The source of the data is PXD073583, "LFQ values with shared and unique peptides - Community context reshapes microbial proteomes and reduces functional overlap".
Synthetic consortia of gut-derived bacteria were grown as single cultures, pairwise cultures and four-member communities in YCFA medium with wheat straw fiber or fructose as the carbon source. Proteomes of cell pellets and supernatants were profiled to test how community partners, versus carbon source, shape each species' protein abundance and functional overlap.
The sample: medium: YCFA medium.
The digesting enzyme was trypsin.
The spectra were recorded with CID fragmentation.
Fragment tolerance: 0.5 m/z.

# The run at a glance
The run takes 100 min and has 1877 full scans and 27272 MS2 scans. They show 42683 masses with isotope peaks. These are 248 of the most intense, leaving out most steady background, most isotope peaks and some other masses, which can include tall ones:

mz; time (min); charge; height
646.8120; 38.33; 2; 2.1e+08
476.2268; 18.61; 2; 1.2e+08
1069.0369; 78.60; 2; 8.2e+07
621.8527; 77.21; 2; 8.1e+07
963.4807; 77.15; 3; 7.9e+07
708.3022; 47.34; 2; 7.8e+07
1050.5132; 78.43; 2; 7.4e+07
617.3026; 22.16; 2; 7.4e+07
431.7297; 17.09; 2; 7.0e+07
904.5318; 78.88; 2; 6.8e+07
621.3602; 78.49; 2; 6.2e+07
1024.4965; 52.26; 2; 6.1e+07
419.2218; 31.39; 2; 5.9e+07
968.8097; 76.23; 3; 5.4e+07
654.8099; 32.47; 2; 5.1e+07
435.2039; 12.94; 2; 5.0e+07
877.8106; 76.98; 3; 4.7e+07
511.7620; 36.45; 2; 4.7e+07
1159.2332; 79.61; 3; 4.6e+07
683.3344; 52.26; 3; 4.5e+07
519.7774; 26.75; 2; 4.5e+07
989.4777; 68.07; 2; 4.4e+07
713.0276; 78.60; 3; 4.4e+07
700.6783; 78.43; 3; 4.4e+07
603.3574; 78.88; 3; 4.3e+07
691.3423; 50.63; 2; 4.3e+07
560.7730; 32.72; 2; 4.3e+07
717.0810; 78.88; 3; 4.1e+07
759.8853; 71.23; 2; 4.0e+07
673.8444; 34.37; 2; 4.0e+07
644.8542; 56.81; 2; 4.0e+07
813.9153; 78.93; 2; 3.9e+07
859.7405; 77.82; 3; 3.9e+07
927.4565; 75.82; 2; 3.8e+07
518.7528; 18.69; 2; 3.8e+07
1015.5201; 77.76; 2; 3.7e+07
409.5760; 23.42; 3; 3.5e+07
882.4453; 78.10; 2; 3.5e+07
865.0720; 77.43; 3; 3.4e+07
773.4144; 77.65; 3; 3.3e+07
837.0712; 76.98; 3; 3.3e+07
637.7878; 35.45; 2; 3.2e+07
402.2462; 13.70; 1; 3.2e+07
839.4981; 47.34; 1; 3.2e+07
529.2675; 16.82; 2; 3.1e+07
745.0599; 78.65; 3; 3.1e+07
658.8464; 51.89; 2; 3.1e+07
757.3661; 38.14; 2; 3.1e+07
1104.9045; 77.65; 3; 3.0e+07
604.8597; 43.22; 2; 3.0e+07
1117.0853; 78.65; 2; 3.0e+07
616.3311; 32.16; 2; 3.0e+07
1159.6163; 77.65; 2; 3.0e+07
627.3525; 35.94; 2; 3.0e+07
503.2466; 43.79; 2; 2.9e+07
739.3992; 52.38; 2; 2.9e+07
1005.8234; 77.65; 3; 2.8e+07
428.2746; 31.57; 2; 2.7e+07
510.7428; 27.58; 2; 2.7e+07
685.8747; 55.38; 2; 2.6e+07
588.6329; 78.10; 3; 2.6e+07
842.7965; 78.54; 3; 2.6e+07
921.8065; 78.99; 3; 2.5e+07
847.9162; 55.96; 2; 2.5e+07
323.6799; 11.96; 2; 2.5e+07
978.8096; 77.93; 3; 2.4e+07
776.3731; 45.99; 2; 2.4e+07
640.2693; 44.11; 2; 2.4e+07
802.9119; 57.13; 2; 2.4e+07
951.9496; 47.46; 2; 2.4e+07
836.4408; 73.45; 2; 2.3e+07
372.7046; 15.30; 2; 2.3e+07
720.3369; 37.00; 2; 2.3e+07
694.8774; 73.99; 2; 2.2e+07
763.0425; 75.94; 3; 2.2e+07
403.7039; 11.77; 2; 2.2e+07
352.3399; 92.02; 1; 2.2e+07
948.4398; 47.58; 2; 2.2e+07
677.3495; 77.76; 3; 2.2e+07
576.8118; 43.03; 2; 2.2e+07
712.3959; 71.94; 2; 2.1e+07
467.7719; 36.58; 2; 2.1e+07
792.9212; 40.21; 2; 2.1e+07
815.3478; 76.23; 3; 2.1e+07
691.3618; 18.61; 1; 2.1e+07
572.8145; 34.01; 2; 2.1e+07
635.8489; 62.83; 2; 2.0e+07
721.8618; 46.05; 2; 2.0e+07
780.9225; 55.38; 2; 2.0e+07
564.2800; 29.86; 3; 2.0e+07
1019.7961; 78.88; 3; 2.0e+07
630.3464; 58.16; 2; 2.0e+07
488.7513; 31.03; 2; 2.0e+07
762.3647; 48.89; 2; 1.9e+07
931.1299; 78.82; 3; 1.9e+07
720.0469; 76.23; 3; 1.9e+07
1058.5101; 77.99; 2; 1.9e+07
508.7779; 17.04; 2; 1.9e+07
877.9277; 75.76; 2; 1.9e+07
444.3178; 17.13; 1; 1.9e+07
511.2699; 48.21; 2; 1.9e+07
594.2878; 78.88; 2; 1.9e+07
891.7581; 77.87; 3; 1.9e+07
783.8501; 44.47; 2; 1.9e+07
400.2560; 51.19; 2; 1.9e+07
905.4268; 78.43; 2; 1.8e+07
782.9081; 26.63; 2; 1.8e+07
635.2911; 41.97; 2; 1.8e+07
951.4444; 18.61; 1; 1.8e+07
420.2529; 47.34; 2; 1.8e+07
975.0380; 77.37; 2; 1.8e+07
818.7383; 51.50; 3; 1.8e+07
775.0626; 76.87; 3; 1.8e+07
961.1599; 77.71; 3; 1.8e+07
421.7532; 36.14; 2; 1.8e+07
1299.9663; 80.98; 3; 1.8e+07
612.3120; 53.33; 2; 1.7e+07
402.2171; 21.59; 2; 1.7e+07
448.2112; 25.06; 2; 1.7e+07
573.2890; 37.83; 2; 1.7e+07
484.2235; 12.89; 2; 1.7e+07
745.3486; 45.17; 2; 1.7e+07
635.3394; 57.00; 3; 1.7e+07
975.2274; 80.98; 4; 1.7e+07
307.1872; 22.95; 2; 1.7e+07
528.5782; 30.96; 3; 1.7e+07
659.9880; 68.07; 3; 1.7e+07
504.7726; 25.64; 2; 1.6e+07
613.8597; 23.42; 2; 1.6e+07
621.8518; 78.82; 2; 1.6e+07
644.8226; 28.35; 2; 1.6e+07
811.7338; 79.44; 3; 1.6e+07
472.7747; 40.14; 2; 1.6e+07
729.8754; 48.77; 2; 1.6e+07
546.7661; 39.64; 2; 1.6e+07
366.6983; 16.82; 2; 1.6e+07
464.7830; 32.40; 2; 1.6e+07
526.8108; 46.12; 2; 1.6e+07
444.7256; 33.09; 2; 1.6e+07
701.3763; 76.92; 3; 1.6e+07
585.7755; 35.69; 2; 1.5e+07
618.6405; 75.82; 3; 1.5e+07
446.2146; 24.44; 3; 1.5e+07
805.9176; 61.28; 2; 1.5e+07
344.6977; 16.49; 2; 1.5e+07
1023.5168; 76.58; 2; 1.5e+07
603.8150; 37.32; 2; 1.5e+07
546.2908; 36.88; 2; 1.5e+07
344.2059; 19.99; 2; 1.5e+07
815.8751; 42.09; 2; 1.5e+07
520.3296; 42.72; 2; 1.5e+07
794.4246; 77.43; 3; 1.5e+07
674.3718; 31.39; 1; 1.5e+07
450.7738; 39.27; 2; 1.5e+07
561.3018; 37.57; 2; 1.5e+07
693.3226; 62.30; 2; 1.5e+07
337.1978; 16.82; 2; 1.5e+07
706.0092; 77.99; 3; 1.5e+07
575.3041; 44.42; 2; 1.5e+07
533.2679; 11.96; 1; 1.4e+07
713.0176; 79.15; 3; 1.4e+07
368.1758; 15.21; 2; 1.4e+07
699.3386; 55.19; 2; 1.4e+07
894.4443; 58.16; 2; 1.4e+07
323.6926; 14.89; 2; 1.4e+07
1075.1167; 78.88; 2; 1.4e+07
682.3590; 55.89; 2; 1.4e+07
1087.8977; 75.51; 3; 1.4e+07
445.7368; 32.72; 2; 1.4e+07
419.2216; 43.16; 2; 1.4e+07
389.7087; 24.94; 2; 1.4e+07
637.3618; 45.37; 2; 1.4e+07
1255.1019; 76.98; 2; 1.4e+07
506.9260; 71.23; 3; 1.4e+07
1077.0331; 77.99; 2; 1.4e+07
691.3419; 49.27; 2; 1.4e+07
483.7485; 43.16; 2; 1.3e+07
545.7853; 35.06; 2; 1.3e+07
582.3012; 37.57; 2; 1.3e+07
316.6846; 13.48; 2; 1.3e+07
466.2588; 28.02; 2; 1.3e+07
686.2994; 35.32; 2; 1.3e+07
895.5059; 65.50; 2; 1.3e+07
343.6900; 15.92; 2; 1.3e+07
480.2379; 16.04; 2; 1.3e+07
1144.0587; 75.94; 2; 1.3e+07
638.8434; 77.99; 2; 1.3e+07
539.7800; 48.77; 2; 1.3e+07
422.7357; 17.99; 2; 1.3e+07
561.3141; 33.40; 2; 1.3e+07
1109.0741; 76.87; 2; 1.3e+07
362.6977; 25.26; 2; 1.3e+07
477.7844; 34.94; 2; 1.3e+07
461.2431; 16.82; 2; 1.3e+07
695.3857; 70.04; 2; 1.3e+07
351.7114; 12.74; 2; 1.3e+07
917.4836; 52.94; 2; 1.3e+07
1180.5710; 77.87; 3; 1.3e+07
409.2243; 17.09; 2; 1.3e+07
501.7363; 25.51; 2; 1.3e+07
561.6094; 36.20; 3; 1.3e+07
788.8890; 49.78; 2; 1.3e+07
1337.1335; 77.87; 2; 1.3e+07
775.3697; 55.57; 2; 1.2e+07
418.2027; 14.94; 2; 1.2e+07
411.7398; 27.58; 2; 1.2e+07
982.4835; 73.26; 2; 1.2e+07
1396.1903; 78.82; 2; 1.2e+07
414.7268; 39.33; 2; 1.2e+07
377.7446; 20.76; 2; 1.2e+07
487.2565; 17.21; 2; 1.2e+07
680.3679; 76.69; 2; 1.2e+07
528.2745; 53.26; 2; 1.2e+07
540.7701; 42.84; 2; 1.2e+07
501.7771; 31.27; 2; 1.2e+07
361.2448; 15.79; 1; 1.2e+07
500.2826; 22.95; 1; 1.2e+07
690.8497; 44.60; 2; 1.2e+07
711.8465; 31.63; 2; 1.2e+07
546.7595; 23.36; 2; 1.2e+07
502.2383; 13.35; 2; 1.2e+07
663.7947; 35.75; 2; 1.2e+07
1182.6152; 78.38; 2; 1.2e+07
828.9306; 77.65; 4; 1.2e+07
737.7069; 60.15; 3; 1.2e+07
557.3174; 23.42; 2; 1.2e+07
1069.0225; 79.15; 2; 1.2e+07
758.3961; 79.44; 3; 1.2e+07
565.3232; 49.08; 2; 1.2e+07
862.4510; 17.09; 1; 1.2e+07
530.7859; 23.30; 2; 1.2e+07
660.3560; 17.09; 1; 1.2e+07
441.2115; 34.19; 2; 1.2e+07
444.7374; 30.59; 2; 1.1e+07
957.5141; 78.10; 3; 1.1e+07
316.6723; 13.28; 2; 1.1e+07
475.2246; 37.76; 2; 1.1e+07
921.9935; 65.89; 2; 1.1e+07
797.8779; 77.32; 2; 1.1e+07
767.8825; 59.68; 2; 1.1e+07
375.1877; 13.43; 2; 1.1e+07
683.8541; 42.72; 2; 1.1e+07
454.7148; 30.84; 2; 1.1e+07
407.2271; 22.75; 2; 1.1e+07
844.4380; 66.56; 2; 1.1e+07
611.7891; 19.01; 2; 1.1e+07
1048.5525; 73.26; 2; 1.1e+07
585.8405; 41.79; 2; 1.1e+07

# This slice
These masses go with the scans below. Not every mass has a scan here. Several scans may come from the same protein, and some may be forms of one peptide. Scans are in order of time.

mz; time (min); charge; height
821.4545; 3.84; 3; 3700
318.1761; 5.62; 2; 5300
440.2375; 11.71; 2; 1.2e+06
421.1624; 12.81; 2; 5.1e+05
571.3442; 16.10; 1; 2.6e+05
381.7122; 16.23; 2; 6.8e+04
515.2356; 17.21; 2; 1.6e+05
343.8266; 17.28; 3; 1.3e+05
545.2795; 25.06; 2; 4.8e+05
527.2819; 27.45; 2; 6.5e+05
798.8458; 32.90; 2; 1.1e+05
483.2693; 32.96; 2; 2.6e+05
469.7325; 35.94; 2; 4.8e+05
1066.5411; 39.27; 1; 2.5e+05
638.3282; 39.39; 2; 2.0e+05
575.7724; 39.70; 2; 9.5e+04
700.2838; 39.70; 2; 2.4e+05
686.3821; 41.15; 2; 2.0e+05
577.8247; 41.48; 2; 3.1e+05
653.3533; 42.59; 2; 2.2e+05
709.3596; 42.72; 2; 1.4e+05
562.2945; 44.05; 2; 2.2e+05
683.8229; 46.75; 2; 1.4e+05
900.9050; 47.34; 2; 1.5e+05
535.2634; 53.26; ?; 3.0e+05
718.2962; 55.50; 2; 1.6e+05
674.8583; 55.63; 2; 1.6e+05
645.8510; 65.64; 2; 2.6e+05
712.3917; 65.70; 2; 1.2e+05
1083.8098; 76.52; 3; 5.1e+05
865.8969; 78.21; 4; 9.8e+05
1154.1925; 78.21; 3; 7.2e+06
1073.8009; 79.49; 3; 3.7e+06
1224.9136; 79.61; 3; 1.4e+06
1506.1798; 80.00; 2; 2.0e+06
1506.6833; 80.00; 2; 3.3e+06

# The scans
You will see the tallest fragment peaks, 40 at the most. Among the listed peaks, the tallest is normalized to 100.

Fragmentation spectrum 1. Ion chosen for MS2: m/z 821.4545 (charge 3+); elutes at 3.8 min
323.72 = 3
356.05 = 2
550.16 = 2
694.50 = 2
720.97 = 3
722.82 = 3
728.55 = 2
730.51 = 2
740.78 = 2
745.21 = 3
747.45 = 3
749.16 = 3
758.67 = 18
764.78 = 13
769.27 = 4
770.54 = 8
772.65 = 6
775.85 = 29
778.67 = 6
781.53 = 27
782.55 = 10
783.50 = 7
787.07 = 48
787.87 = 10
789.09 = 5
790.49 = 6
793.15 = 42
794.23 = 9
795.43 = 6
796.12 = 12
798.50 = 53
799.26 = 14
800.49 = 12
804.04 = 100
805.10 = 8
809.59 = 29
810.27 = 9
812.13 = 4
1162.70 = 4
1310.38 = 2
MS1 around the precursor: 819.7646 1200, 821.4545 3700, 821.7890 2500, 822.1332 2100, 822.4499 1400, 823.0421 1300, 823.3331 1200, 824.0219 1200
Matches: unknown

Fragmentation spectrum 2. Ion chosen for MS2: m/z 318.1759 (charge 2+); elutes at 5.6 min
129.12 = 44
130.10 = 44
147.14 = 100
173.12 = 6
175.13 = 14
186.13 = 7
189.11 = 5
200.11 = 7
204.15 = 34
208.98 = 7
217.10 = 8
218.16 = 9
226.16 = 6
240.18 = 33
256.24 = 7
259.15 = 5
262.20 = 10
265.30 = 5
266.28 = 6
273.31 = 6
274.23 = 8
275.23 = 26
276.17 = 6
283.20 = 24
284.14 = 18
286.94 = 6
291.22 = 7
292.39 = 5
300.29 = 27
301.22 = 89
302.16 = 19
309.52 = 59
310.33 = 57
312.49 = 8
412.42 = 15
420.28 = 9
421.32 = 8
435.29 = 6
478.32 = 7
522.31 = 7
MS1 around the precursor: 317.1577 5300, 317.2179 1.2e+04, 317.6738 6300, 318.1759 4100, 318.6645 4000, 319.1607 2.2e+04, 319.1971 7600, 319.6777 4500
Matches: unidentified

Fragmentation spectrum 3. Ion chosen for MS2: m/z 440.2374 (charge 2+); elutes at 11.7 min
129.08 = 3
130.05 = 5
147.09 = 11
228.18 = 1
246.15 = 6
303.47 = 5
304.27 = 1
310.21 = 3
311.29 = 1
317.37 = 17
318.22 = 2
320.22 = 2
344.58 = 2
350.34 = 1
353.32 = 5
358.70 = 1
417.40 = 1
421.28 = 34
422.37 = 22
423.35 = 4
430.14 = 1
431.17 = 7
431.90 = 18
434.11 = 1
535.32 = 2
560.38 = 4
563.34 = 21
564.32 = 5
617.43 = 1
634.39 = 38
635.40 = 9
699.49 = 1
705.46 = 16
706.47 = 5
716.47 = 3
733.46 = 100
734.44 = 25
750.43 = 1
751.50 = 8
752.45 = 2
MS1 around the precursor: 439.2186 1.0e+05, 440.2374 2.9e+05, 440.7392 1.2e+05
Matches:
* YRNEAVK, probability 95%
Peak annotations: b6 at 733.46, b5 at 634.39, b6 iso1 at 734.44, b4 at 563.34, y3 at 317.37, a6 at 705.46, y1 at 147.09, b5 iso1 at 635.40, y2 at 246.15, b4 iso1 at 564.32, y5 at 560.38, y1-18 at 129.08

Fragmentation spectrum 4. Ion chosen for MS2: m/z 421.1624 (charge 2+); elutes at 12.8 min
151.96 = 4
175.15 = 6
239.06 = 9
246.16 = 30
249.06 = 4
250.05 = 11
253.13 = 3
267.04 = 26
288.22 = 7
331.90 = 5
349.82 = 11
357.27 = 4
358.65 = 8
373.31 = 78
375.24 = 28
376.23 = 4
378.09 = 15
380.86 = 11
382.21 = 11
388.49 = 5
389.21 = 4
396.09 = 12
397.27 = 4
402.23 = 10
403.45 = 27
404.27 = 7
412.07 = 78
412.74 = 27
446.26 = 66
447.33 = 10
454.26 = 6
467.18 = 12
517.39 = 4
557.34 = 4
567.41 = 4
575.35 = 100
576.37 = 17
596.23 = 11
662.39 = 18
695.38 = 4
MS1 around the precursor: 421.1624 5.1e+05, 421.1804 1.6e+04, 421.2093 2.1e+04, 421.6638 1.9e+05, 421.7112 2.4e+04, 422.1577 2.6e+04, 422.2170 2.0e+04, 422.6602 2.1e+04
Matches: unidentified

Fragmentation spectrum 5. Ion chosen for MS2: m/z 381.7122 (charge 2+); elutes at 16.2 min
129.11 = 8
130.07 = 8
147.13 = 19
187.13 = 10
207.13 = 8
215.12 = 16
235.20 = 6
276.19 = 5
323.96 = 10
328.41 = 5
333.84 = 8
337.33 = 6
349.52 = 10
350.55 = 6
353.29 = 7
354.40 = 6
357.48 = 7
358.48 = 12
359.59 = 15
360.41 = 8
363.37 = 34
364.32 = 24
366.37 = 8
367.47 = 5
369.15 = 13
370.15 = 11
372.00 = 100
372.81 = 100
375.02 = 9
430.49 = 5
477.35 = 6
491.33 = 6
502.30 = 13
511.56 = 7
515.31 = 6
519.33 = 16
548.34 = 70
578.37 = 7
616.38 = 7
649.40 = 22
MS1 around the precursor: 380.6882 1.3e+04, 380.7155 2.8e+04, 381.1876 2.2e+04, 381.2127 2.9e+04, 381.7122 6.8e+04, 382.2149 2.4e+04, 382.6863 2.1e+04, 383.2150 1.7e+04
Matches: unassigned

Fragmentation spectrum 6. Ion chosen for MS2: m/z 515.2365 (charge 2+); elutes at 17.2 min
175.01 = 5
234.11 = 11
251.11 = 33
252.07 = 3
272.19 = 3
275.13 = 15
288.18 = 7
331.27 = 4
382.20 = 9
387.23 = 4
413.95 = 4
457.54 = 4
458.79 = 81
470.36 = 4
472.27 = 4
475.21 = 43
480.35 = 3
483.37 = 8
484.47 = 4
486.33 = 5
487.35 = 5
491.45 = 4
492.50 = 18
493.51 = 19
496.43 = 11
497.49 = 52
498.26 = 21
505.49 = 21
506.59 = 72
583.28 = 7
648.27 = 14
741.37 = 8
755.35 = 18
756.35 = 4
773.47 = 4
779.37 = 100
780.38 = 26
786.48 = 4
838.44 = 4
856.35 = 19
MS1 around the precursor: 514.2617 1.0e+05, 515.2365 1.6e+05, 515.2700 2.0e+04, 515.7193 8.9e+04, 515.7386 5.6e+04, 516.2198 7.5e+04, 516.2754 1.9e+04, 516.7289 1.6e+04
Matches:
* IHMEEDAGK, probability 99%
Peak annotations: y7 at 779.37, y8(2+) at 458.79, prec-18(2+) at 506.59, b2 at 251.11, y7 iso1 at 780.38, b6 at 755.35, y3 at 275.13, y6 at 648.27, b2-17 at 234.11, b3 at 382.20, b6 iso1 at 756.35

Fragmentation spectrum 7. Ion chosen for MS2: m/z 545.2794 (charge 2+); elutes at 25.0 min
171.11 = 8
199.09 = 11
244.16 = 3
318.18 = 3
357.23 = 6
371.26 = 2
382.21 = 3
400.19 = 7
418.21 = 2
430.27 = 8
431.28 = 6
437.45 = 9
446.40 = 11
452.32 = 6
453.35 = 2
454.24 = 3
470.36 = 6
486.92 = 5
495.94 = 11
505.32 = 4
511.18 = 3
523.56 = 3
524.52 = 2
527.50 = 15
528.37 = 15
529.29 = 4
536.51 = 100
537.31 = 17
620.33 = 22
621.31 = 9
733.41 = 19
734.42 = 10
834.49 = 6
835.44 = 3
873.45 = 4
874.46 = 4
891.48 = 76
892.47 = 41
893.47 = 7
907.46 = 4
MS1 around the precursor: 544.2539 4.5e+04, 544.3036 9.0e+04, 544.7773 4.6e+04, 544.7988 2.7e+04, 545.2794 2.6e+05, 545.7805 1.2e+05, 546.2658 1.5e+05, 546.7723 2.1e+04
Matches:
* VVGTLDNTDR, probability 99%
Peak annotations: prec-18(2+) at 536.51, y8 at 891.48, y8 iso1 at 892.47, y5 at 620.33, y6 at 733.41, y9(2+) at 495.94, b2 at 199.09, y8(2+) at 446.40, y6 iso1 at 734.42, y8-18(2+) at 437.45, y5 iso1 at 621.31, a2 at 171.11, b5-18 at 452.32, b4 at 357.23, y7 at 834.49, b5 at 470.36, y4 at 505.32, y8-18 at 873.45, y7 iso1 at 835.44

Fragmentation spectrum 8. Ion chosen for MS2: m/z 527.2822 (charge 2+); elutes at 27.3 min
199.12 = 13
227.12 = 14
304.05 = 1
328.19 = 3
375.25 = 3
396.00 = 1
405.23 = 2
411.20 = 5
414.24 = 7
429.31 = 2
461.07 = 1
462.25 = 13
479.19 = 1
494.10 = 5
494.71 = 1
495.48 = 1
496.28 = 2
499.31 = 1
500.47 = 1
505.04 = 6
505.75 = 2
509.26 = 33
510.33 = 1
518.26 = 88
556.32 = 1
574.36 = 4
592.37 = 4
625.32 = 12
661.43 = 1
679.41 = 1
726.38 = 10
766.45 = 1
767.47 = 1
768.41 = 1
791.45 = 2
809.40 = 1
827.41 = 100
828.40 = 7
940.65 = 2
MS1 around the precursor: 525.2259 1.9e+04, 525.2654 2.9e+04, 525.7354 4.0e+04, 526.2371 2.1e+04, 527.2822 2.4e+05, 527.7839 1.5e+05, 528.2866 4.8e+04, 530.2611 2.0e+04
Matches:
* IITTYSAER, probability 99%
Peak annotations: y7 at 827.41, prec-18(2+) at 518.26, b2 at 227.12, y4 at 462.25, a2 at 199.12, y5 at 625.32, y6 at 726.38, y7(2+) at 414.24, y7 iso1 at 828.40, b4-18 at 411.20, b5-18 at 574.36, b5 at 592.37, b3 at 328.19, y3 at 375.25, b4 at 429.31, b6 at 679.41

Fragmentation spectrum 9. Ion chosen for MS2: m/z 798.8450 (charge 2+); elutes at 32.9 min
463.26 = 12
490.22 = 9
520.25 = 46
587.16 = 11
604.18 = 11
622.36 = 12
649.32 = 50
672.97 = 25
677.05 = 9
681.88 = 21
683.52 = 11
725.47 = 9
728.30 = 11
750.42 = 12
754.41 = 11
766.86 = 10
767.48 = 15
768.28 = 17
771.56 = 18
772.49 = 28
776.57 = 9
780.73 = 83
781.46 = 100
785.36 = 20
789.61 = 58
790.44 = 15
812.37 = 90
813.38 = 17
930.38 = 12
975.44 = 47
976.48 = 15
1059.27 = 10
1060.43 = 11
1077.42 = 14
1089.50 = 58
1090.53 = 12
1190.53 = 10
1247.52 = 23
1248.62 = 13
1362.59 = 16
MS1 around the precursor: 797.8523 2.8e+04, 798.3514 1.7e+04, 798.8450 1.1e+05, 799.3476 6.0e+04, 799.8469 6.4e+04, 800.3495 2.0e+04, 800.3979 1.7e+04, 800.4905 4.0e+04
Matches:
* FSDGTNYYEGSTQK, probability 99%
Peak annotations: y7 at 812.37, prec-18(2+) at 789.61, y9 at 1089.50, y6 at 649.32, y8 at 975.44, y5 at 520.25, y12-18(2+) at 672.97, y11 at 1247.52, y12(2+) at 681.88, b7 at 785.36, b7-17 at 768.28, y7 iso1 at 813.38, y12 at 1362.59, y8 iso1 at 976.48, b9 at 1077.42, y11 iso1 at 1248.62, b8-18 at 930.38, b6 at 622.36, y9 iso1 at 1090.53, y4 at 463.26, b6-18 at 604.18, b9-17 at 1060.43, y10 at 1190.53, y13(2+) at 725.47, b5-18 at 490.22

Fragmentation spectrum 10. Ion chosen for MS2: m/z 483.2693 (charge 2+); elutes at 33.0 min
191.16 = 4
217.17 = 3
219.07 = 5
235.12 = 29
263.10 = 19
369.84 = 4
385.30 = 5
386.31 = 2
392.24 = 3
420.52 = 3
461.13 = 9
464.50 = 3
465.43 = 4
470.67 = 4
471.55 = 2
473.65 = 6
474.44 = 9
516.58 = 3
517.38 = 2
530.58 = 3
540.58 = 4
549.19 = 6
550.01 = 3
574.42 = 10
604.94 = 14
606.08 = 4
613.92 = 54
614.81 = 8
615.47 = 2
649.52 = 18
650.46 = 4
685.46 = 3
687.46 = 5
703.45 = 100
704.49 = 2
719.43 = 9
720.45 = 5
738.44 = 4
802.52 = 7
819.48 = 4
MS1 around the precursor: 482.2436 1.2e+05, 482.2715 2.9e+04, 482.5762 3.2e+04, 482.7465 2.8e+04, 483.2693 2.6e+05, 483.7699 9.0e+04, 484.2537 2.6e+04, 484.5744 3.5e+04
Matches:
* YVEEKGLK, probability 85%
Peak annotations: y6 at 703.45, a2 at 235.12, b2 at 263.10, b5 at 649.52, y5 at 574.42, prec-18(2+) at 474.44, b5 iso1 at 650.46, b7 at 819.48, b3 at 392.24, y6-18 at 685.46, y6 iso1 at 704.49

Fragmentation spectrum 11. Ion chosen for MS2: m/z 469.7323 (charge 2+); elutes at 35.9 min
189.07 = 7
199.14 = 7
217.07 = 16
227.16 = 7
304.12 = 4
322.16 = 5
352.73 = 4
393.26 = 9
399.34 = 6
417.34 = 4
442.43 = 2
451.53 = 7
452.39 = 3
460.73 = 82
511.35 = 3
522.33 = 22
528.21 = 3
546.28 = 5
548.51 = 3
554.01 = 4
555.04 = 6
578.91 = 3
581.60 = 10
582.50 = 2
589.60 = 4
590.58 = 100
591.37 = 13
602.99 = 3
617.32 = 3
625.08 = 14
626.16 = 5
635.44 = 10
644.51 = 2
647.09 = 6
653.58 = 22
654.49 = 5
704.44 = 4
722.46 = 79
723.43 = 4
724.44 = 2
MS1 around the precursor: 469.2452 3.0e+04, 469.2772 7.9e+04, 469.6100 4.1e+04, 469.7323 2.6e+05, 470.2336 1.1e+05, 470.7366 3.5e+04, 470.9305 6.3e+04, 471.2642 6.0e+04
Matches:
* DTSLAFER, probability 80%
Peak annotations: prec-18(2+) at 460.73, y6 at 722.46, y4 at 522.33, b2 at 217.07, y5 or b6 at 635.44, b2-18 at 199.14, a2 at 189.07, b4-18 at 399.34, y6 iso1 at 723.43, b4 at 417.34, y6-18 at 704.44

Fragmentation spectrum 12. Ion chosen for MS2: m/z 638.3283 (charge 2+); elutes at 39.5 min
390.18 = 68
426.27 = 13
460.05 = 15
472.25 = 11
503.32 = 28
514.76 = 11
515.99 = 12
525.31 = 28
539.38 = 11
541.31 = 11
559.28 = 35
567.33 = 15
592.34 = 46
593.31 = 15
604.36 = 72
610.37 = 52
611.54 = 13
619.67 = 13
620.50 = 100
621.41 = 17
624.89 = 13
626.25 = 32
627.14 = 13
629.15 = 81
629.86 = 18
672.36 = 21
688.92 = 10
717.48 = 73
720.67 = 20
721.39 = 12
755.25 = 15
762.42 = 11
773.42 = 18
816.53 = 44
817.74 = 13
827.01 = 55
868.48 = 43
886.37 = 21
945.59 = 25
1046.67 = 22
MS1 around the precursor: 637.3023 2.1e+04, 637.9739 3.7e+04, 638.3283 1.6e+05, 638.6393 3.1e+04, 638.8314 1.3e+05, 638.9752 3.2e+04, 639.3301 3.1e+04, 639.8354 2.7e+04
Matches:
* NDTEVLTISQR, probability 99%
Peak annotations: prec-18(2+) at 629.15, y6 at 717.48, y5 at 604.36, y3 at 390.18, y7 at 816.53, b8-18 at 868.48, b5 at 559.28, y4 at 503.32, y8 at 945.59, y9 at 1046.67, b6 at 672.36, b8 at 886.37, b7 at 773.42, b5-18 at 541.31

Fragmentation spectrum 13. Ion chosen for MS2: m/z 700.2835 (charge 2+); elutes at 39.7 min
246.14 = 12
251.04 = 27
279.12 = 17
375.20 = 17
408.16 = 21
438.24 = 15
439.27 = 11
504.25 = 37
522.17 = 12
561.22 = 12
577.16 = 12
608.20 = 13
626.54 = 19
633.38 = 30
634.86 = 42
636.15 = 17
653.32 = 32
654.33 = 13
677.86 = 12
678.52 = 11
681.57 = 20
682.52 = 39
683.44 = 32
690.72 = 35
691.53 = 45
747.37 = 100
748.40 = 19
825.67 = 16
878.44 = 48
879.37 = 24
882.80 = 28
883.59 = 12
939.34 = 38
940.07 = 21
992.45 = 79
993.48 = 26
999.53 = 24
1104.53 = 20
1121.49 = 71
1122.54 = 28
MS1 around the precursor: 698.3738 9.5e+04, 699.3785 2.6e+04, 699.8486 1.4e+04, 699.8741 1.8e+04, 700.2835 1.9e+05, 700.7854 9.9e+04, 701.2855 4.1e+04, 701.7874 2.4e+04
Matches:
* MFENMNEEEAR, probability 99%
Peak annotations: y6 at 747.37, y8 at 992.45, y9 at 1121.49, y7 at 878.44, prec-18(2+) at 691.53, y10(2+) at 634.86, y4 at 504.25, b5 at 653.32, y5 at 633.38, y9 iso1 at 1122.54, a2 at 251.04, y8 iso1 at 993.48, b3 at 408.16, y9-17 at 1104.53, y6 iso1 at 748.40, b2 at 279.12, y3 at 375.20, b5-17 at 636.15, b5 iso1 at 654.33, y9(2+) at 561.22, b4 at 522.17, y2 at 246.14

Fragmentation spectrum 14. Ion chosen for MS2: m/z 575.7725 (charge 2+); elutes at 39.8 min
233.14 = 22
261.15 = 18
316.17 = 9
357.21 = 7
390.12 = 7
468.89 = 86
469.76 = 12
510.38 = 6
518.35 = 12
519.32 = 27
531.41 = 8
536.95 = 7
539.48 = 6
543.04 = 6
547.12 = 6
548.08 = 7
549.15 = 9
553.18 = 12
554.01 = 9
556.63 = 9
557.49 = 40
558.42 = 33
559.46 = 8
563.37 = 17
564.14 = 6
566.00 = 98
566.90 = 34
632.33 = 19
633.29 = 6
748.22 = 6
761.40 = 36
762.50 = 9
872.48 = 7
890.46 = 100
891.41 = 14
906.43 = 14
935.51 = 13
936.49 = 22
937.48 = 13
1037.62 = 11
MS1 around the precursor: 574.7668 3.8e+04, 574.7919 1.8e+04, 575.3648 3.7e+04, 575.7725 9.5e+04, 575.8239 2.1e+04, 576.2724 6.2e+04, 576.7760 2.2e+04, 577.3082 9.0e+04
Matches:
* IFEENDIDR, probability 99%
Peak annotations: y7 at 890.46, y6 at 761.40, b4 at 519.32, a2 at 233.14, y5 at 632.33, b2 at 261.15, y7 iso1 at 891.41, y4 at 518.35, y8 at 1037.62, y6 iso1 at 762.50, b3 at 390.12, y7-18 at 872.48, y8-18(2+) at 510.38

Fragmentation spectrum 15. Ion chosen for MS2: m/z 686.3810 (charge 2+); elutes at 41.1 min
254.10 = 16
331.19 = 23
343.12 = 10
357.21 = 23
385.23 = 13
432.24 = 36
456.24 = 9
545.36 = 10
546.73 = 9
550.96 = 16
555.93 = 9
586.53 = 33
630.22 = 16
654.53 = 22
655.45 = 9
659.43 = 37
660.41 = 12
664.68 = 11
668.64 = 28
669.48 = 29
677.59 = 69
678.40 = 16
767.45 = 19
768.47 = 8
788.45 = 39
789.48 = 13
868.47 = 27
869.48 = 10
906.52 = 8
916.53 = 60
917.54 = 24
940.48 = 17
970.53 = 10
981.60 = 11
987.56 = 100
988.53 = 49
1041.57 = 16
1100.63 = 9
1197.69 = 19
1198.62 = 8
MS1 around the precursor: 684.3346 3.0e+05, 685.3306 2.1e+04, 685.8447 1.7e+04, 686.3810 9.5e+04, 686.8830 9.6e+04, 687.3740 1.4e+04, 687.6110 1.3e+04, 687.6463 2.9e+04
Matches:
* LSAIAQENLTGVR, probability 99%
Peak annotations: y9 at 987.56, prec-18(2+) at 677.59, y8 at 916.53, y9 iso1 at 988.53, y7 at 788.45, y6 at 659.43, y4 at 432.24, y11(2+) at 586.53, y8 iso1 at 917.54, a4 at 357.21, y3 at 331.19, b12 at 1197.69, b9 at 940.48, b10 at 1041.57, b3-18 at 254.10, y10(2+) at 550.96, y7 iso1 at 789.48, b4 at 385.23, y6 iso1 at 660.41, y9-17 at 970.53, y5 at 545.36, b5 at 456.24, y10 at 1100.63, b12 iso1 at 1198.62

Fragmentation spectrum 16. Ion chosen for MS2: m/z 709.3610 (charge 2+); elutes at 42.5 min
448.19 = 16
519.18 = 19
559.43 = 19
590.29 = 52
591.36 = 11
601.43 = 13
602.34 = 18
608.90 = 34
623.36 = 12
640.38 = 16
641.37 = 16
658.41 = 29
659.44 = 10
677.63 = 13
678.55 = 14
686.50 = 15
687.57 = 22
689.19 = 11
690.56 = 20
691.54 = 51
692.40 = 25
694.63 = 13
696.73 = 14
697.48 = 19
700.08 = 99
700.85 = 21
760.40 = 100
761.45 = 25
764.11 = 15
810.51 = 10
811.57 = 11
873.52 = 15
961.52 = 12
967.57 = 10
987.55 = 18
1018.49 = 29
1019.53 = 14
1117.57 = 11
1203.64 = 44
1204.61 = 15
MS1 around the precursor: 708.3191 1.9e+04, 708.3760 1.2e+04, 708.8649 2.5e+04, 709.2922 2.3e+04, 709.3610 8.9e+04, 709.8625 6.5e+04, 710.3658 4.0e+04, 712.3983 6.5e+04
Matches:
* TLSENIGIAAGDEK, probability 99%
Peak annotations: y8 at 760.40, prec-18(2+) at 700.08, y6 at 590.29, y12 at 1203.64, b6 at 658.41, y8 iso1 at 761.45, y5 at 519.18, y10 at 987.55, y12(2+) at 602.34, y4 at 448.19, b6-17 at 641.37, b6-18 at 640.38, y12 iso1 at 1204.61, y9 at 873.52, y6 iso1 at 591.36, b8-18 at 810.51, b6 iso1 at 659.44

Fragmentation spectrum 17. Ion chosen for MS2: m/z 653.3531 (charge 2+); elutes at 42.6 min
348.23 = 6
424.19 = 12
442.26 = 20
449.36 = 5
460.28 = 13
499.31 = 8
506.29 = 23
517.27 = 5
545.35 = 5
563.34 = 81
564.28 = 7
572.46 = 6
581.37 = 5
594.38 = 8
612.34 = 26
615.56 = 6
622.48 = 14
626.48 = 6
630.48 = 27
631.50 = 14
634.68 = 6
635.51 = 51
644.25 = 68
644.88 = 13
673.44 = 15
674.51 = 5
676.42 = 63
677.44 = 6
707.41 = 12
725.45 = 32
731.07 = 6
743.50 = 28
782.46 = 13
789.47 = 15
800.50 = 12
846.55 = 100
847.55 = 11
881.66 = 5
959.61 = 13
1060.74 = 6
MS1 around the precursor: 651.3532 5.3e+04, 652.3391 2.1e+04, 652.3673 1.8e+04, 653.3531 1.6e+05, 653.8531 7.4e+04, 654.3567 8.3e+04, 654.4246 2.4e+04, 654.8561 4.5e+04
Matches:
* SGTTLGILGGTGSGK, probability 99%
Peak annotations: y10 at 846.55, y7 at 563.34, prec-18(2+) at 644.25, y8 at 676.42, b8-18 at 725.45, b8 at 743.50, b7 at 630.48, b7-18 at 612.34, y6 at 506.29, b5-18 at 442.26, y9 at 789.47, b7 iso1 at 631.50, b9-18 at 782.46, b5 at 460.28, y11 at 959.61, b9 at 800.50, y10 iso1 at 847.55, b6-18 at 499.31, y7 iso1 at 564.28, y13-18(2+) at 572.46, y12 at 1060.74, y8 iso1 at 677.44, y4 at 348.23, y5 at 449.36, y13(2+) at 581.37, b6 at 517.27, y7-18 at 545.35

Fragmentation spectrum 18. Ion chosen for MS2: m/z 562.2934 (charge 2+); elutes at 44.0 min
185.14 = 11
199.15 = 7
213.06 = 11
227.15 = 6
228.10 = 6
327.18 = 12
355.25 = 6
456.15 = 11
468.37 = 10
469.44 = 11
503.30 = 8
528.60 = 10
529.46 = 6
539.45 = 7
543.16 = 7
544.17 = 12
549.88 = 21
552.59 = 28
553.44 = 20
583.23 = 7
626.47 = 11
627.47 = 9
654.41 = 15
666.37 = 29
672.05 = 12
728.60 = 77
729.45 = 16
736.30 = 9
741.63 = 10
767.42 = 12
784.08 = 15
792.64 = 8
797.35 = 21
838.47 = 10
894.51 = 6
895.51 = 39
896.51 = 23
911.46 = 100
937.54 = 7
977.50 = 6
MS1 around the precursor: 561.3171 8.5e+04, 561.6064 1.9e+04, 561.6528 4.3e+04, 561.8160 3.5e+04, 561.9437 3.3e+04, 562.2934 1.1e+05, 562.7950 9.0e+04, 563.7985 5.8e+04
Matches:
* VINMYDLQK, probability 99%
Peak annotations: y7 at 911.46, y5 at 666.37, y6 at 797.35, b3 at 327.18, b2 at 213.06, y7(2+) at 456.15, a2 at 185.14, b6 at 736.30, y4 at 503.30, b8 at 977.50, y7-17 at 894.51

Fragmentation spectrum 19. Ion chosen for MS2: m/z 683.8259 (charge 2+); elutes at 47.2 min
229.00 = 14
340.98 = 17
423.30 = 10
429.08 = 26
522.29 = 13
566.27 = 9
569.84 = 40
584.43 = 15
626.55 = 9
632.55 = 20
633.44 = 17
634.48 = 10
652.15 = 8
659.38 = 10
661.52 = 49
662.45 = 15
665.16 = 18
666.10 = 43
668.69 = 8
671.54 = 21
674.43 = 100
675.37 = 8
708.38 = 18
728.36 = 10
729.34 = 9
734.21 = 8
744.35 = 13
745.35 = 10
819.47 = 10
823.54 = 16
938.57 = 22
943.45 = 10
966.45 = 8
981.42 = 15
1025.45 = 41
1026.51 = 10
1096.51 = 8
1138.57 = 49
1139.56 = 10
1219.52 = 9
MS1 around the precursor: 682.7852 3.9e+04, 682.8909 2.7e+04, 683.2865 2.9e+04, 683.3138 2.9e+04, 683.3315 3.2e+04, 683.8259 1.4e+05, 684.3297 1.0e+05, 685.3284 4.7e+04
Matches:
* VELSDDGEYALR, probability 99%
Peak annotations: prec-18(2+) at 674.43, y10 at 1138.57, y9 at 1025.45, y10(2+) at 569.84, b4 at 429.08, y8 at 938.57, y6 at 708.38, y7 at 823.54, b2 at 229.00, y4 at 522.29, y9 iso1 at 1026.51, y10 iso1 at 1139.56, b6 at 659.38

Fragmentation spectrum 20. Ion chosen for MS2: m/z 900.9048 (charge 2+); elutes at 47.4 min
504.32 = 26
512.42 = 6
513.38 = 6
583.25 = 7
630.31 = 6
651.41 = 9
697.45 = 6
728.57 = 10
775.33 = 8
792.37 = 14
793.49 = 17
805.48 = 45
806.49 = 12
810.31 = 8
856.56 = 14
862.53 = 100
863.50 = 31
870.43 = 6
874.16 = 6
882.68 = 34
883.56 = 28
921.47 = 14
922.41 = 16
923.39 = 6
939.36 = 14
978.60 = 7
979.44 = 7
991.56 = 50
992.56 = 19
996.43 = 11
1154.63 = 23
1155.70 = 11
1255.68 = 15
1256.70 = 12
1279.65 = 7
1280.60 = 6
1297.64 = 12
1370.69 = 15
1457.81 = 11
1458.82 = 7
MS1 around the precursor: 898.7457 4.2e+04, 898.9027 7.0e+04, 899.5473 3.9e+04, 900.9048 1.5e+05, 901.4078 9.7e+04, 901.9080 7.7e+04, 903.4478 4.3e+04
Matches:
* AGNTSDTYEGPGFTIDR, probability 99%
Peak annotations: y8 at 862.53, y9 at 991.56, y7 at 805.48, y8 iso1 at 863.50, y4 at 504.32, y10 at 1154.63, y9 iso1 at 992.56, b9-17 at 922.41, y11 at 1255.68, y12 at 1370.69, b9 at 939.36, b9-18 at 921.47, y16-18(2+) at 856.56, b8-18 at 792.37, y7 iso1 at 806.49, b13 at 1297.64, y11 iso1 at 1256.70, b10 at 996.43, y10 iso1 at 1155.70, y13 at 1457.81, y5 at 651.41, b8 at 810.31, y13 iso1 at 1458.82, b10-18 at 978.60, b13-18 at 1279.65, b9-17 iso1 at 923.39, b7-17 at 630.31

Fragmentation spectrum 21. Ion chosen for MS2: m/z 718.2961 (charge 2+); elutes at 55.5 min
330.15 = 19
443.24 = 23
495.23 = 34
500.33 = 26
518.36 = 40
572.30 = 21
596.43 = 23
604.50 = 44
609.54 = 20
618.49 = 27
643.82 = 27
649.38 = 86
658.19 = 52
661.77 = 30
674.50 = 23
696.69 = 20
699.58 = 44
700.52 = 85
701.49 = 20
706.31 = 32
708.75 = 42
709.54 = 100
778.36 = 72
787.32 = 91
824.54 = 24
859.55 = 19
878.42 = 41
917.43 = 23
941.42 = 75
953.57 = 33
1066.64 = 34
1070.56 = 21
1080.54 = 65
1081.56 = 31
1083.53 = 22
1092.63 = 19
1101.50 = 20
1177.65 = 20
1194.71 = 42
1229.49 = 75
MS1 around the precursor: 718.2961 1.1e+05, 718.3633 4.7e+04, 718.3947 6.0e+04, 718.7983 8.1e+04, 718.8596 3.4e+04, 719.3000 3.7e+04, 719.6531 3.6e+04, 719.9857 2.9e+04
Matches:
* MAYEYEGGSIQGM, probability 99%
Peak annotations: prec-18(2+) at 709.54, b6 at 787.32, y7 at 649.38, b11 at 1229.49, y9 at 941.42, y8 at 778.36, b5 at 658.19, b4 at 495.23, b10-18 at 1083.53, y10 at 1070.56, b10 at 1101.50

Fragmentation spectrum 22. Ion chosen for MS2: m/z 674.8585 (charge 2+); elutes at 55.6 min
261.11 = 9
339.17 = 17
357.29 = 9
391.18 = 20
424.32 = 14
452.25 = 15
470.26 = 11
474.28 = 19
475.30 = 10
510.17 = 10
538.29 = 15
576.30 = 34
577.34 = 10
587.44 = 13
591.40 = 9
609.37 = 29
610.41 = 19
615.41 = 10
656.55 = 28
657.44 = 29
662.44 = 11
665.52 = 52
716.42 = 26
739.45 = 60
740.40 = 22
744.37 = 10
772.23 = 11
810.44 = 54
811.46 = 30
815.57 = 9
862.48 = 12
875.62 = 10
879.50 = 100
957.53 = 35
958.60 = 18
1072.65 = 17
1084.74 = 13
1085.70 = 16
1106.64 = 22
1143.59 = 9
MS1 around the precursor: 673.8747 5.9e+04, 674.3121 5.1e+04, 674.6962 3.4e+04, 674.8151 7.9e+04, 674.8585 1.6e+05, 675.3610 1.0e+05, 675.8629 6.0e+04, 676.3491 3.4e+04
Matches:
* EINIYELNVNK, probability 99%
Peak annotations: y7 at 879.50, prec-18(2+) at 665.52, y6 at 716.42, y9 at 1106.64, y4 at 474.28, b3-18 at 339.17, b4-18 at 452.25, y5 at 587.44, y7-17 at 862.48, b4 at 470.26, b6-18 at 744.37, b7 at 875.62, b5-18 at 615.41, b3 at 357.29, y2 at 261.11

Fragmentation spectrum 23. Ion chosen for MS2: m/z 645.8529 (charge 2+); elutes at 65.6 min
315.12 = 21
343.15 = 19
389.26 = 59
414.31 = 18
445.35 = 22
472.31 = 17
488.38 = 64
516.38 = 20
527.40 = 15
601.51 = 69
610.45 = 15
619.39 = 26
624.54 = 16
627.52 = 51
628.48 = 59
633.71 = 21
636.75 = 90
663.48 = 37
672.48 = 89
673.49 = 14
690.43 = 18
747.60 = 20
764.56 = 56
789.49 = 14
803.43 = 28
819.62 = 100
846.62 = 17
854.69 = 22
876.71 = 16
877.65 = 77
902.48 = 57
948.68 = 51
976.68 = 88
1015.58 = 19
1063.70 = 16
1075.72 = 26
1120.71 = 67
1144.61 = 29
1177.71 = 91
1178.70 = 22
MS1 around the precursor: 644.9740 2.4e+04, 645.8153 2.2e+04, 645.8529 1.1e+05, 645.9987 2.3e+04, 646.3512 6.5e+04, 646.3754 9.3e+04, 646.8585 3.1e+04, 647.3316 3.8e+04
Matches:
* IGGDEFALVLEK, probability 99%
Peak annotations: y7 at 819.62, y11 at 1177.71, prec-18(2+) at 636.75, y6 at 672.48, y5 at 601.51, y10 at 1120.71, y4 at 488.38, y3 at 389.26, b9 at 902.48, y8 at 948.68, b11 at 1144.61, b8 at 803.43, b6 at 619.39, y11 iso1 at 1178.70, b10 at 1015.58, b4 at 343.15, b7 at 690.43, b5 at 472.31, y9 at 1063.70, y6 iso1 at 673.49

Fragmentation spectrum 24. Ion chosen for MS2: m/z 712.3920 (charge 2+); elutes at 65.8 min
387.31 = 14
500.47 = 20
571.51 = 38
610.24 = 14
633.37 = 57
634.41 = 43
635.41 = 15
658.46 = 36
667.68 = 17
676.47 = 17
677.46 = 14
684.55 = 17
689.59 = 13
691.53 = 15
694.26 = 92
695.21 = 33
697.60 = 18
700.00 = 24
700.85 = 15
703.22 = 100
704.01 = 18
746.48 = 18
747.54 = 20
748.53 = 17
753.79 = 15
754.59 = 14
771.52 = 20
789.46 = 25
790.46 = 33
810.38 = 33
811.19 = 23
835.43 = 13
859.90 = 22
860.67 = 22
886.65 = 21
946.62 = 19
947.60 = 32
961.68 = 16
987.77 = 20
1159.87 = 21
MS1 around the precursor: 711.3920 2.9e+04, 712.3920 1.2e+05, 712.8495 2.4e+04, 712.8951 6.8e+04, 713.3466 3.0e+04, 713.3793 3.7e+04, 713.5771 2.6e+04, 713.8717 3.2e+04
Matches:
* TYTATDLSAIVLR, probability 99%
Peak annotations: prec-18(2+) at 703.22, y5 at 571.51, y6 at 658.46, y8 at 886.65, y11 at 1159.87, y7 at 771.52, y9 at 987.77, y4 at 500.47, y3 at 387.31, b8-18 at 835.43

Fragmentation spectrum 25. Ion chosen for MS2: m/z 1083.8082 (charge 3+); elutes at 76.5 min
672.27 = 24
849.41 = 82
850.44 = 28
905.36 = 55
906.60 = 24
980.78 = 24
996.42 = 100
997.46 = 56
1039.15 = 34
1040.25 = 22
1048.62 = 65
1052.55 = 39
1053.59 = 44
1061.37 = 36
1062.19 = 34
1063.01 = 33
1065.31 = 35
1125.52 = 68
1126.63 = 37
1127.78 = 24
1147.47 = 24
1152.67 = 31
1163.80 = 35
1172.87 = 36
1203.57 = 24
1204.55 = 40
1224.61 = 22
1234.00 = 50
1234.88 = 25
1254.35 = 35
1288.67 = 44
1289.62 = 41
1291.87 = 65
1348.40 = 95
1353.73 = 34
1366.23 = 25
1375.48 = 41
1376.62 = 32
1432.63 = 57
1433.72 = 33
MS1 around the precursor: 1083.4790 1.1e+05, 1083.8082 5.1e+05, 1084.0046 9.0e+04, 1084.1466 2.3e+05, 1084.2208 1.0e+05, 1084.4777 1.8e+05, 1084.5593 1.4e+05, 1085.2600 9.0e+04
Matches:
* GKEDIQAYFTAESNDFGSYEFTNDDGSIK selected as M+1, probability 50%
* GKEDIQAYFTAESN(+0.98)DFGSYEFTNDDGSIK, probability 30%
* GKEDIQAYFTAESNDFGSYEFTN(+0.98)DDGSIK, probability 5%
Peak annotations (top candidate): y9 at 996.42, y8 at 849.41, y10 at 1125.52, y19(2+) at 1048.62, y13 at 1432.63, y9 iso1 at 997.46, b8 or y16(2+) at 905.36, y11 at 1288.67, y12 at 1375.48, b9 at 1052.55, y10 iso1 at 1126.63, y21(2+) at 1172.87, y22(2+) at 1254.35, b12 or y24(2+) at 1353.73, y13 iso1 at 1433.72, y12 iso1 at 1376.62, y8 iso1 at 850.44, b18(2+) at 980.78, b11 at 1224.61

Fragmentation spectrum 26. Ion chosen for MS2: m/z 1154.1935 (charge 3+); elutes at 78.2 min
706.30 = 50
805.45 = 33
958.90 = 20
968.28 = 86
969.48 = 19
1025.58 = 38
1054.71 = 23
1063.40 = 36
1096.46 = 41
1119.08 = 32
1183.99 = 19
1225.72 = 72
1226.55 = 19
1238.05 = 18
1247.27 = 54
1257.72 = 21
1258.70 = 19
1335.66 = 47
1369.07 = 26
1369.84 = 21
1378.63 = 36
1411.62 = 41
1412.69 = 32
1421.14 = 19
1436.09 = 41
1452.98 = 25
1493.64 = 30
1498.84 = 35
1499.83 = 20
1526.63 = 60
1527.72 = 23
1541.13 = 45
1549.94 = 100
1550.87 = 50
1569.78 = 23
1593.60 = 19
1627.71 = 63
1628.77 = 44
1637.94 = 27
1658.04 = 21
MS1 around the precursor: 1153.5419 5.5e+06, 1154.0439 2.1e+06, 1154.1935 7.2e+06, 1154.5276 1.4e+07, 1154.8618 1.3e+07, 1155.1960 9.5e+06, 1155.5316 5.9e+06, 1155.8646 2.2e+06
Matches:
* IKEADGSQYETIYATYTDWEQYVDDISEK, probability 99%
Peak annotations: b26(2+) at 1549.94, b17(2+) or y8 at 968.28, y10 at 1225.72, y13 at 1627.71, y12 at 1526.63, b21(2+) at 1247.27, y6 at 706.30, b12 at 1335.66, y13 iso1 at 1628.77, y9 at 1096.46, y11 at 1411.62, b24(2+) at 1436.09, b18(2+) at 1025.58, y17(2+) at 1063.40, b13 at 1498.84, y7 at 805.45, y11 iso1 at 1412.69, b25(2+) at 1493.64, b23-18(2+) at 1369.07, y24(2+) at 1452.98, y12 iso1 at 1527.72, b14 at 1569.78, b28(2+) at 1658.04, b13 iso1 at 1499.83, b17-18(2+) at 958.90, y10 iso1 at 1226.55, b27(2+) at 1593.60, b21-18(2+) at 1238.05

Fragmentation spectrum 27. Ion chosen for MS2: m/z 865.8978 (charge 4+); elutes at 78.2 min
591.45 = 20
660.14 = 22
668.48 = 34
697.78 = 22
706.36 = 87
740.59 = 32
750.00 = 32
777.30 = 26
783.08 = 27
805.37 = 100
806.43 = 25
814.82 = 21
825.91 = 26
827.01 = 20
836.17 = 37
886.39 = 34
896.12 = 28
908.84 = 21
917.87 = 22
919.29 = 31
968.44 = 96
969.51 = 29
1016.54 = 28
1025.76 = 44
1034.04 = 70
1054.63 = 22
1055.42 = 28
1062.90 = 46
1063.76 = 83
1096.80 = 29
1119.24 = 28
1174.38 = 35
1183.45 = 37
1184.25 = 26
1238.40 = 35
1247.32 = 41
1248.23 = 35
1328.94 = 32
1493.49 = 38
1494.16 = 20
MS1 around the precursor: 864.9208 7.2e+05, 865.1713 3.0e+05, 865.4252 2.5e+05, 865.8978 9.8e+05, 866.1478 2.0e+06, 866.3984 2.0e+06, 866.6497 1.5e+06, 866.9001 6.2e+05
Same neutral mass as scan 26, in a different charge state and at about the same time. Recurring here: that scan's b18(2+), b21(2+), b25(2+), y6, y7 and y17(2+).
Matches:
* IKEADGSQYETIYATYTDWEQYVDDISEK, probability 90%
Peak annotations: y7 at 805.37, y8 at 968.44, y6 at 706.36, y17(2+) at 1063.76, b18(2+) at 1025.76, b21(2+) at 1247.32, b25(2+) at 1493.49, b15(2+) at 836.17, b20(2+) at 1183.45, b12(2+) at 668.48, b13(2+) at 750.00, b22(2+) at 1328.94, y8 iso1 at 969.51, b18-18(2+) at 1016.54, y14(2+) at 896.12, y7 iso1 at 806.43, b16(2+) at 917.87, y17-18(2+) at 1054.63, b16-18(2+) or b16-17(2+) at 908.84, y13(2+) at 814.82, y5 at 591.45

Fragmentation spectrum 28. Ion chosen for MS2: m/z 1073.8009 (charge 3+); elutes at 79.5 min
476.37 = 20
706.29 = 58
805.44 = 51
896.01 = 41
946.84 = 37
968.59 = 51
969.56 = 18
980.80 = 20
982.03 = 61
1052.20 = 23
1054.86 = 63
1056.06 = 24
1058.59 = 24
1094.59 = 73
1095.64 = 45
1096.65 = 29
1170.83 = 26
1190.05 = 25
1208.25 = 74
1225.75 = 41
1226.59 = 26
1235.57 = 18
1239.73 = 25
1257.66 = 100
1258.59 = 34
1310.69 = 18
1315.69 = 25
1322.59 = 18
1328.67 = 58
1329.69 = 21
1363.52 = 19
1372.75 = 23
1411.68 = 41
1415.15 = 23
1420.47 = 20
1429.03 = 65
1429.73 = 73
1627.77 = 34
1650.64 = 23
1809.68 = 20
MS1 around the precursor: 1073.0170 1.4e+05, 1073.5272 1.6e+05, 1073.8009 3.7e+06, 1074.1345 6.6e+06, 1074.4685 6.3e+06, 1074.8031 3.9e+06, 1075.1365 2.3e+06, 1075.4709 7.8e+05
Relative to scan 26, this peptide measures about 241.18 Da lighter. Recurring here: that scan's y6, y7, y9, y10, y11 and y13. Shifted by that mass, divided by the ion's charge: that scan's b12 to 1094.59 (b10 here), b14 to 1328.67 (b12 here), b25(2+) to 1372.75 (b23(2+) here), b26(2+) to 1429.03 (b24(2+) here).
Matches:
* EADGSQYETIYATYTDWEQYVDDISEK, probability 99%
Peak annotations: b11 or b21(2+) at 1257.66, b20(2+) at 1208.25, b13 at 1429.73, b10 at 1094.59, b24(2+) at 1429.03, y16(2+) at 982.03, y6 at 706.29, b12 at 1328.67, y7 at 805.44, y8 at 968.59, b10 iso1 at 1095.64, y11 at 1411.68, y14(2+) at 896.01, y10 at 1225.75, y15(2+) at 946.84, y13 at 1627.77, y9 at 1096.65, y19(2+) at 1170.83, y10 iso1 at 1226.59, b23(2+) at 1372.75, y23-18(2+) at 1415.15, b12 iso1 at 1329.69, b24-18(2+) at 1420.47, y4 at 476.37, b12-18 at 1310.69, y8 iso1 at 969.56

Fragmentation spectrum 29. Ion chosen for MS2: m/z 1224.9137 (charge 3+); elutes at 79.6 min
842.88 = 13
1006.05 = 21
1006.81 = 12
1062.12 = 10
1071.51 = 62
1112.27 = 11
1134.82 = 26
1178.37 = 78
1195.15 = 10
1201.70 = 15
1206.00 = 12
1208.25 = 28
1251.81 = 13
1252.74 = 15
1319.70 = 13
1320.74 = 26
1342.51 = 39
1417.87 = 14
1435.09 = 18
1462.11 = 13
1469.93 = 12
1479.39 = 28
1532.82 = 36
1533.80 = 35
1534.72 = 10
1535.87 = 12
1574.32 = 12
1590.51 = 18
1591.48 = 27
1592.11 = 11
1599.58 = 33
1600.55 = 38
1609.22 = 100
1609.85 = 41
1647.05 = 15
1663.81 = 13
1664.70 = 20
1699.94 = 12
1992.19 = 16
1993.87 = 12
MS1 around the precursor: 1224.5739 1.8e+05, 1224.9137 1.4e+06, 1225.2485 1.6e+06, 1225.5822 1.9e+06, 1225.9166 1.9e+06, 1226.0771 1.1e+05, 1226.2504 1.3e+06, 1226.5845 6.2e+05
Matches: no confident match

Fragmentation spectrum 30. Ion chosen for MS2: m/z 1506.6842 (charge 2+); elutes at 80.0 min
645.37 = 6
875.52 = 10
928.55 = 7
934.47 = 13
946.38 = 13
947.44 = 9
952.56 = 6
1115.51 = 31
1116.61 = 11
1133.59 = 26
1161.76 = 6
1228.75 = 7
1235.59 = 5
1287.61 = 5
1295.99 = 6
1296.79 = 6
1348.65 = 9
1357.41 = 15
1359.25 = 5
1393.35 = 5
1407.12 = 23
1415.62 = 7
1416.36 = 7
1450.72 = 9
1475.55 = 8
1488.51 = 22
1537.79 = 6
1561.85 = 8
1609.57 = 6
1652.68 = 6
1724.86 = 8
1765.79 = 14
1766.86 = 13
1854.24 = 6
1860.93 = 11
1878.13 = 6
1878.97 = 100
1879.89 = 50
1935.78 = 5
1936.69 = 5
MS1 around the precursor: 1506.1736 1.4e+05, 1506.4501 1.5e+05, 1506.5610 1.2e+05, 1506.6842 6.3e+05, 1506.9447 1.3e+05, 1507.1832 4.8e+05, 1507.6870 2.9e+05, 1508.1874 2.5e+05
Matches:
* SGAGMQITEAPDEYSDLIGTGFVFDEVY selected as M+1, probability 90%
Peak annotations: b18 at 1878.97, b18 iso1 at 1879.89, y10-18 at 1115.51, y10 at 1133.59, b17 at 1765.79, b17 iso1 at 1766.86, b10 at 946.38, y10-18 iso1 at 1116.61, b18-18 at 1860.93, b9 at 875.52, b10 iso1 at 947.44, b14 at 1450.72, y15 at 1724.86, y14 at 1561.85, y11-18 at 1228.75, b10-18 at 928.55, b15 at 1537.79, b7 at 645.37, b16 at 1652.68, b13 at 1287.61

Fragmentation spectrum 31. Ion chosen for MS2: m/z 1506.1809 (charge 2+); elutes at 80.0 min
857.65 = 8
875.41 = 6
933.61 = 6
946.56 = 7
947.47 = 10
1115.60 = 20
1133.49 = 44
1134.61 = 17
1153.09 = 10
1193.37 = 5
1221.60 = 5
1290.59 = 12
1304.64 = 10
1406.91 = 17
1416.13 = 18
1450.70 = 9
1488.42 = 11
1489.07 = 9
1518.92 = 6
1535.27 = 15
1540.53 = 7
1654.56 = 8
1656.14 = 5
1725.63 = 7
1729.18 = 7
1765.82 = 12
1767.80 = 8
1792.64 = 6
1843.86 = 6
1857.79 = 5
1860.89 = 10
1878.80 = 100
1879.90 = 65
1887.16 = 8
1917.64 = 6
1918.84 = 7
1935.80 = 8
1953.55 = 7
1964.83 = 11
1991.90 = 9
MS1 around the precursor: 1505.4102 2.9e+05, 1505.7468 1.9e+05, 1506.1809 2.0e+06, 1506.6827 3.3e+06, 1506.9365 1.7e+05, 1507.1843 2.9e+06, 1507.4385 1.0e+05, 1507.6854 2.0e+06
Matches:
* SGAGMQITEAPDEYSDLIGTGFVFDEVY, probability 60%
Peak annotations: b18 at 1878.80, b18 iso1 at 1879.90, y10 at 1133.49, y10 iso1 at 1134.61, b17 at 1765.82, b18-18 at 1860.89, b14 at 1450.70, b19 at 1935.80, b10 at 946.56, b9 at 875.41

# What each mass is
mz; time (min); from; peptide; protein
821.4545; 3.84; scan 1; not assigned; -
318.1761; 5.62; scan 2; not assigned; -
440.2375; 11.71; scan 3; YRNEAVK; Uncharacterized protein (A0A1M5QDV0)
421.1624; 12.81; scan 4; not assigned; -
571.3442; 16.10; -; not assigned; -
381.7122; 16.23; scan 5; not assigned; -
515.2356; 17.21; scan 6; IHMEEDAGK; gatB
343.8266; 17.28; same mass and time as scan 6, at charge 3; IHMEEDAGK; gatB
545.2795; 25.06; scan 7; VVGTLDNTDR; CDP-6-deoxy-D-xylo-4-hexulose-3-dehydrase (A0A1M6A5B6)
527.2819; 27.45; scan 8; IITTYSAER; Uncharacterized protein (A0A1M5QDV0)
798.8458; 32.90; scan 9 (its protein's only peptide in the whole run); FSDGTNYYEGSTQK; Fibro-slime domain-containing protein/pilin isopeptide linkage domain-containing protein (A0A1M6DG74) (rests on one peptide)
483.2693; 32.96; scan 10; YVEEKGLK; gatB
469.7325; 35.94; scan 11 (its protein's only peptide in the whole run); DTSLAFER (uncertain); ABC transporter, permease/ATP-binding protein (C6LA60), if the peptide is right (rests on one peptide)
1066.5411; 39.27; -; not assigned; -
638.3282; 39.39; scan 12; NDTEVLTISQR; Diguanylate cyclase (GGDEF) domain-containing protein (A0A1M5WRC5)
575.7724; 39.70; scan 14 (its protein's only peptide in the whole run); IFEENDIDR; dTDP-glucose 4,6-dehydratase (A0A1M5ZVR0) (rests on one peptide)
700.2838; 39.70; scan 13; MFENMNEEEAR; CDP-6-deoxy-D-xylo-4-hexulose-3-dehydrase (A0A1M6A5B6)
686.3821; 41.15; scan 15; LSAIAQENLTGVR; ATP-binding cassette, subfamily B (A0A1M6GK91)
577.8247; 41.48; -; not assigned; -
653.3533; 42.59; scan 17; SGTTLGILGGTGSGK; ATP-binding cassette, subfamily B (A0A1M6GK91)
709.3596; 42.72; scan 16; TLSENIGIAAGDEK; ATP-binding cassette, subfamily B (A0A1M6GK91)
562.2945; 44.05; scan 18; VINMYDLQK; Diguanylate cyclase (GGDEF) domain-containing protein (A0A1M5WRC5)
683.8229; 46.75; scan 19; VELSDDGEYALR; Ig-like domain (Group 3) (A0A1M6C3D4)
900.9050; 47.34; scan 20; AGNTSDTYEGPGFTIDR; Ig-like domain (Group 3) (A0A1M6C3D4)
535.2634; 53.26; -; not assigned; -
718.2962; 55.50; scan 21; MAYEYEGGSIQGM; Uncharacterized protein (A0A1M5QDV0)
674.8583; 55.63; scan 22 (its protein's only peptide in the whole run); EINIYELNVNK; Putative Mg2+ transporter-C (MgtC) family protein (A0A1M6BB48) (rests on one peptide)
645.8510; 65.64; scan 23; IGGDEFALVLEK; Diguanylate cyclase (GGDEF) domain-containing protein (A0A1M5WRC5)
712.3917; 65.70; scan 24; TYTATDLSAIVLR; Chaperone protein DnaK (A0A1M5Z223)
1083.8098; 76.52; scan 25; GKEDIQAYFTAESNDFGSYEFTNDDGSIK selected as M+1 (uncertain); Uncharacterized protein (A0A1M5QDV0)
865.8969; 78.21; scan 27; IKEADGSQYETIYATYTDWEQYVDDISEK; Uncharacterized protein (A0A1M5QDV0)
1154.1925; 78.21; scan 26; IKEADGSQYETIYATYTDWEQYVDDISEK; Uncharacterized protein (A0A1M5QDV0)
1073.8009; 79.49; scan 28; EADGSQYETIYATYTDWEQYVDDISEK; Uncharacterized protein (A0A1M5QDV0)
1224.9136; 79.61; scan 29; not assigned; -
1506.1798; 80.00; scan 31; SGAGMQITEAPDEYSDLIGTGFVFDEVY (uncertain); Uncharacterized protein (A0A1M5QDV0), if the peptide is right
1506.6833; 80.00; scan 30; SGAGMQITEAPDEYSDLIGTGFVFDEVY selected as M+1; Uncharacterized protein (A0A1M5QDV0)

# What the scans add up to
- Scans 3, 8, 21, 25, 26, 27, 28 and 30: 7 peptides of Uncharacterized protein (SAMN02745229_00279, A0A1M5QDV0, Butyrivibrio fibrisolvens). These scans cover residues 144-201, 255-283 and 290-317 of its 317 residues. Scan 31 may belong here too.
- Scans 6 and 10: 2 peptides of Aspartyl/glutamyl-tRNA(Asn/Gln) amidotransferase subunit B (gatB, C7GFQ0, Roseburia intestinalis). These scans cover residues 123-131 and 407-414 of its 476 residues.
- Scans 7 and 13: 2 peptides of CDP-6-deoxy-D-xylo-4-hexulose-3-dehydrase (SAMN02745229_02883, A0A1M6A5B6, Butyrivibrio fibrisolvens). These scans cover residues 1-11 and 404-413 of its 445 residues.
- Scans 12, 18 and 23: 3 peptides of Diguanylate cyclase (GGDEF) domain-containing protein (SAMN02745229_01130, A0A1M5WRC5, Butyrivibrio fibrisolvens). These scans cover residues 184-195, 277-287 and 373-381 of its 446 residues.
- Scans 15, 16 and 17: 3 peptides of ATP-binding cassette, subfamily B (SAMN02745229_04104, A0A1M6GK91, Butyrivibrio fibrisolvens). These scans cover residues 217-229, 419-433 and 485-498 of its 645 residues.
- Scans 19 and 20: 2 peptides of Ig-like domain (Group 3) (SAMN02745229_03264, A0A1M6C3D4, Butyrivibrio fibrisolvens). These scans cover residues 791-802 and 809-825 of its 1418 residues.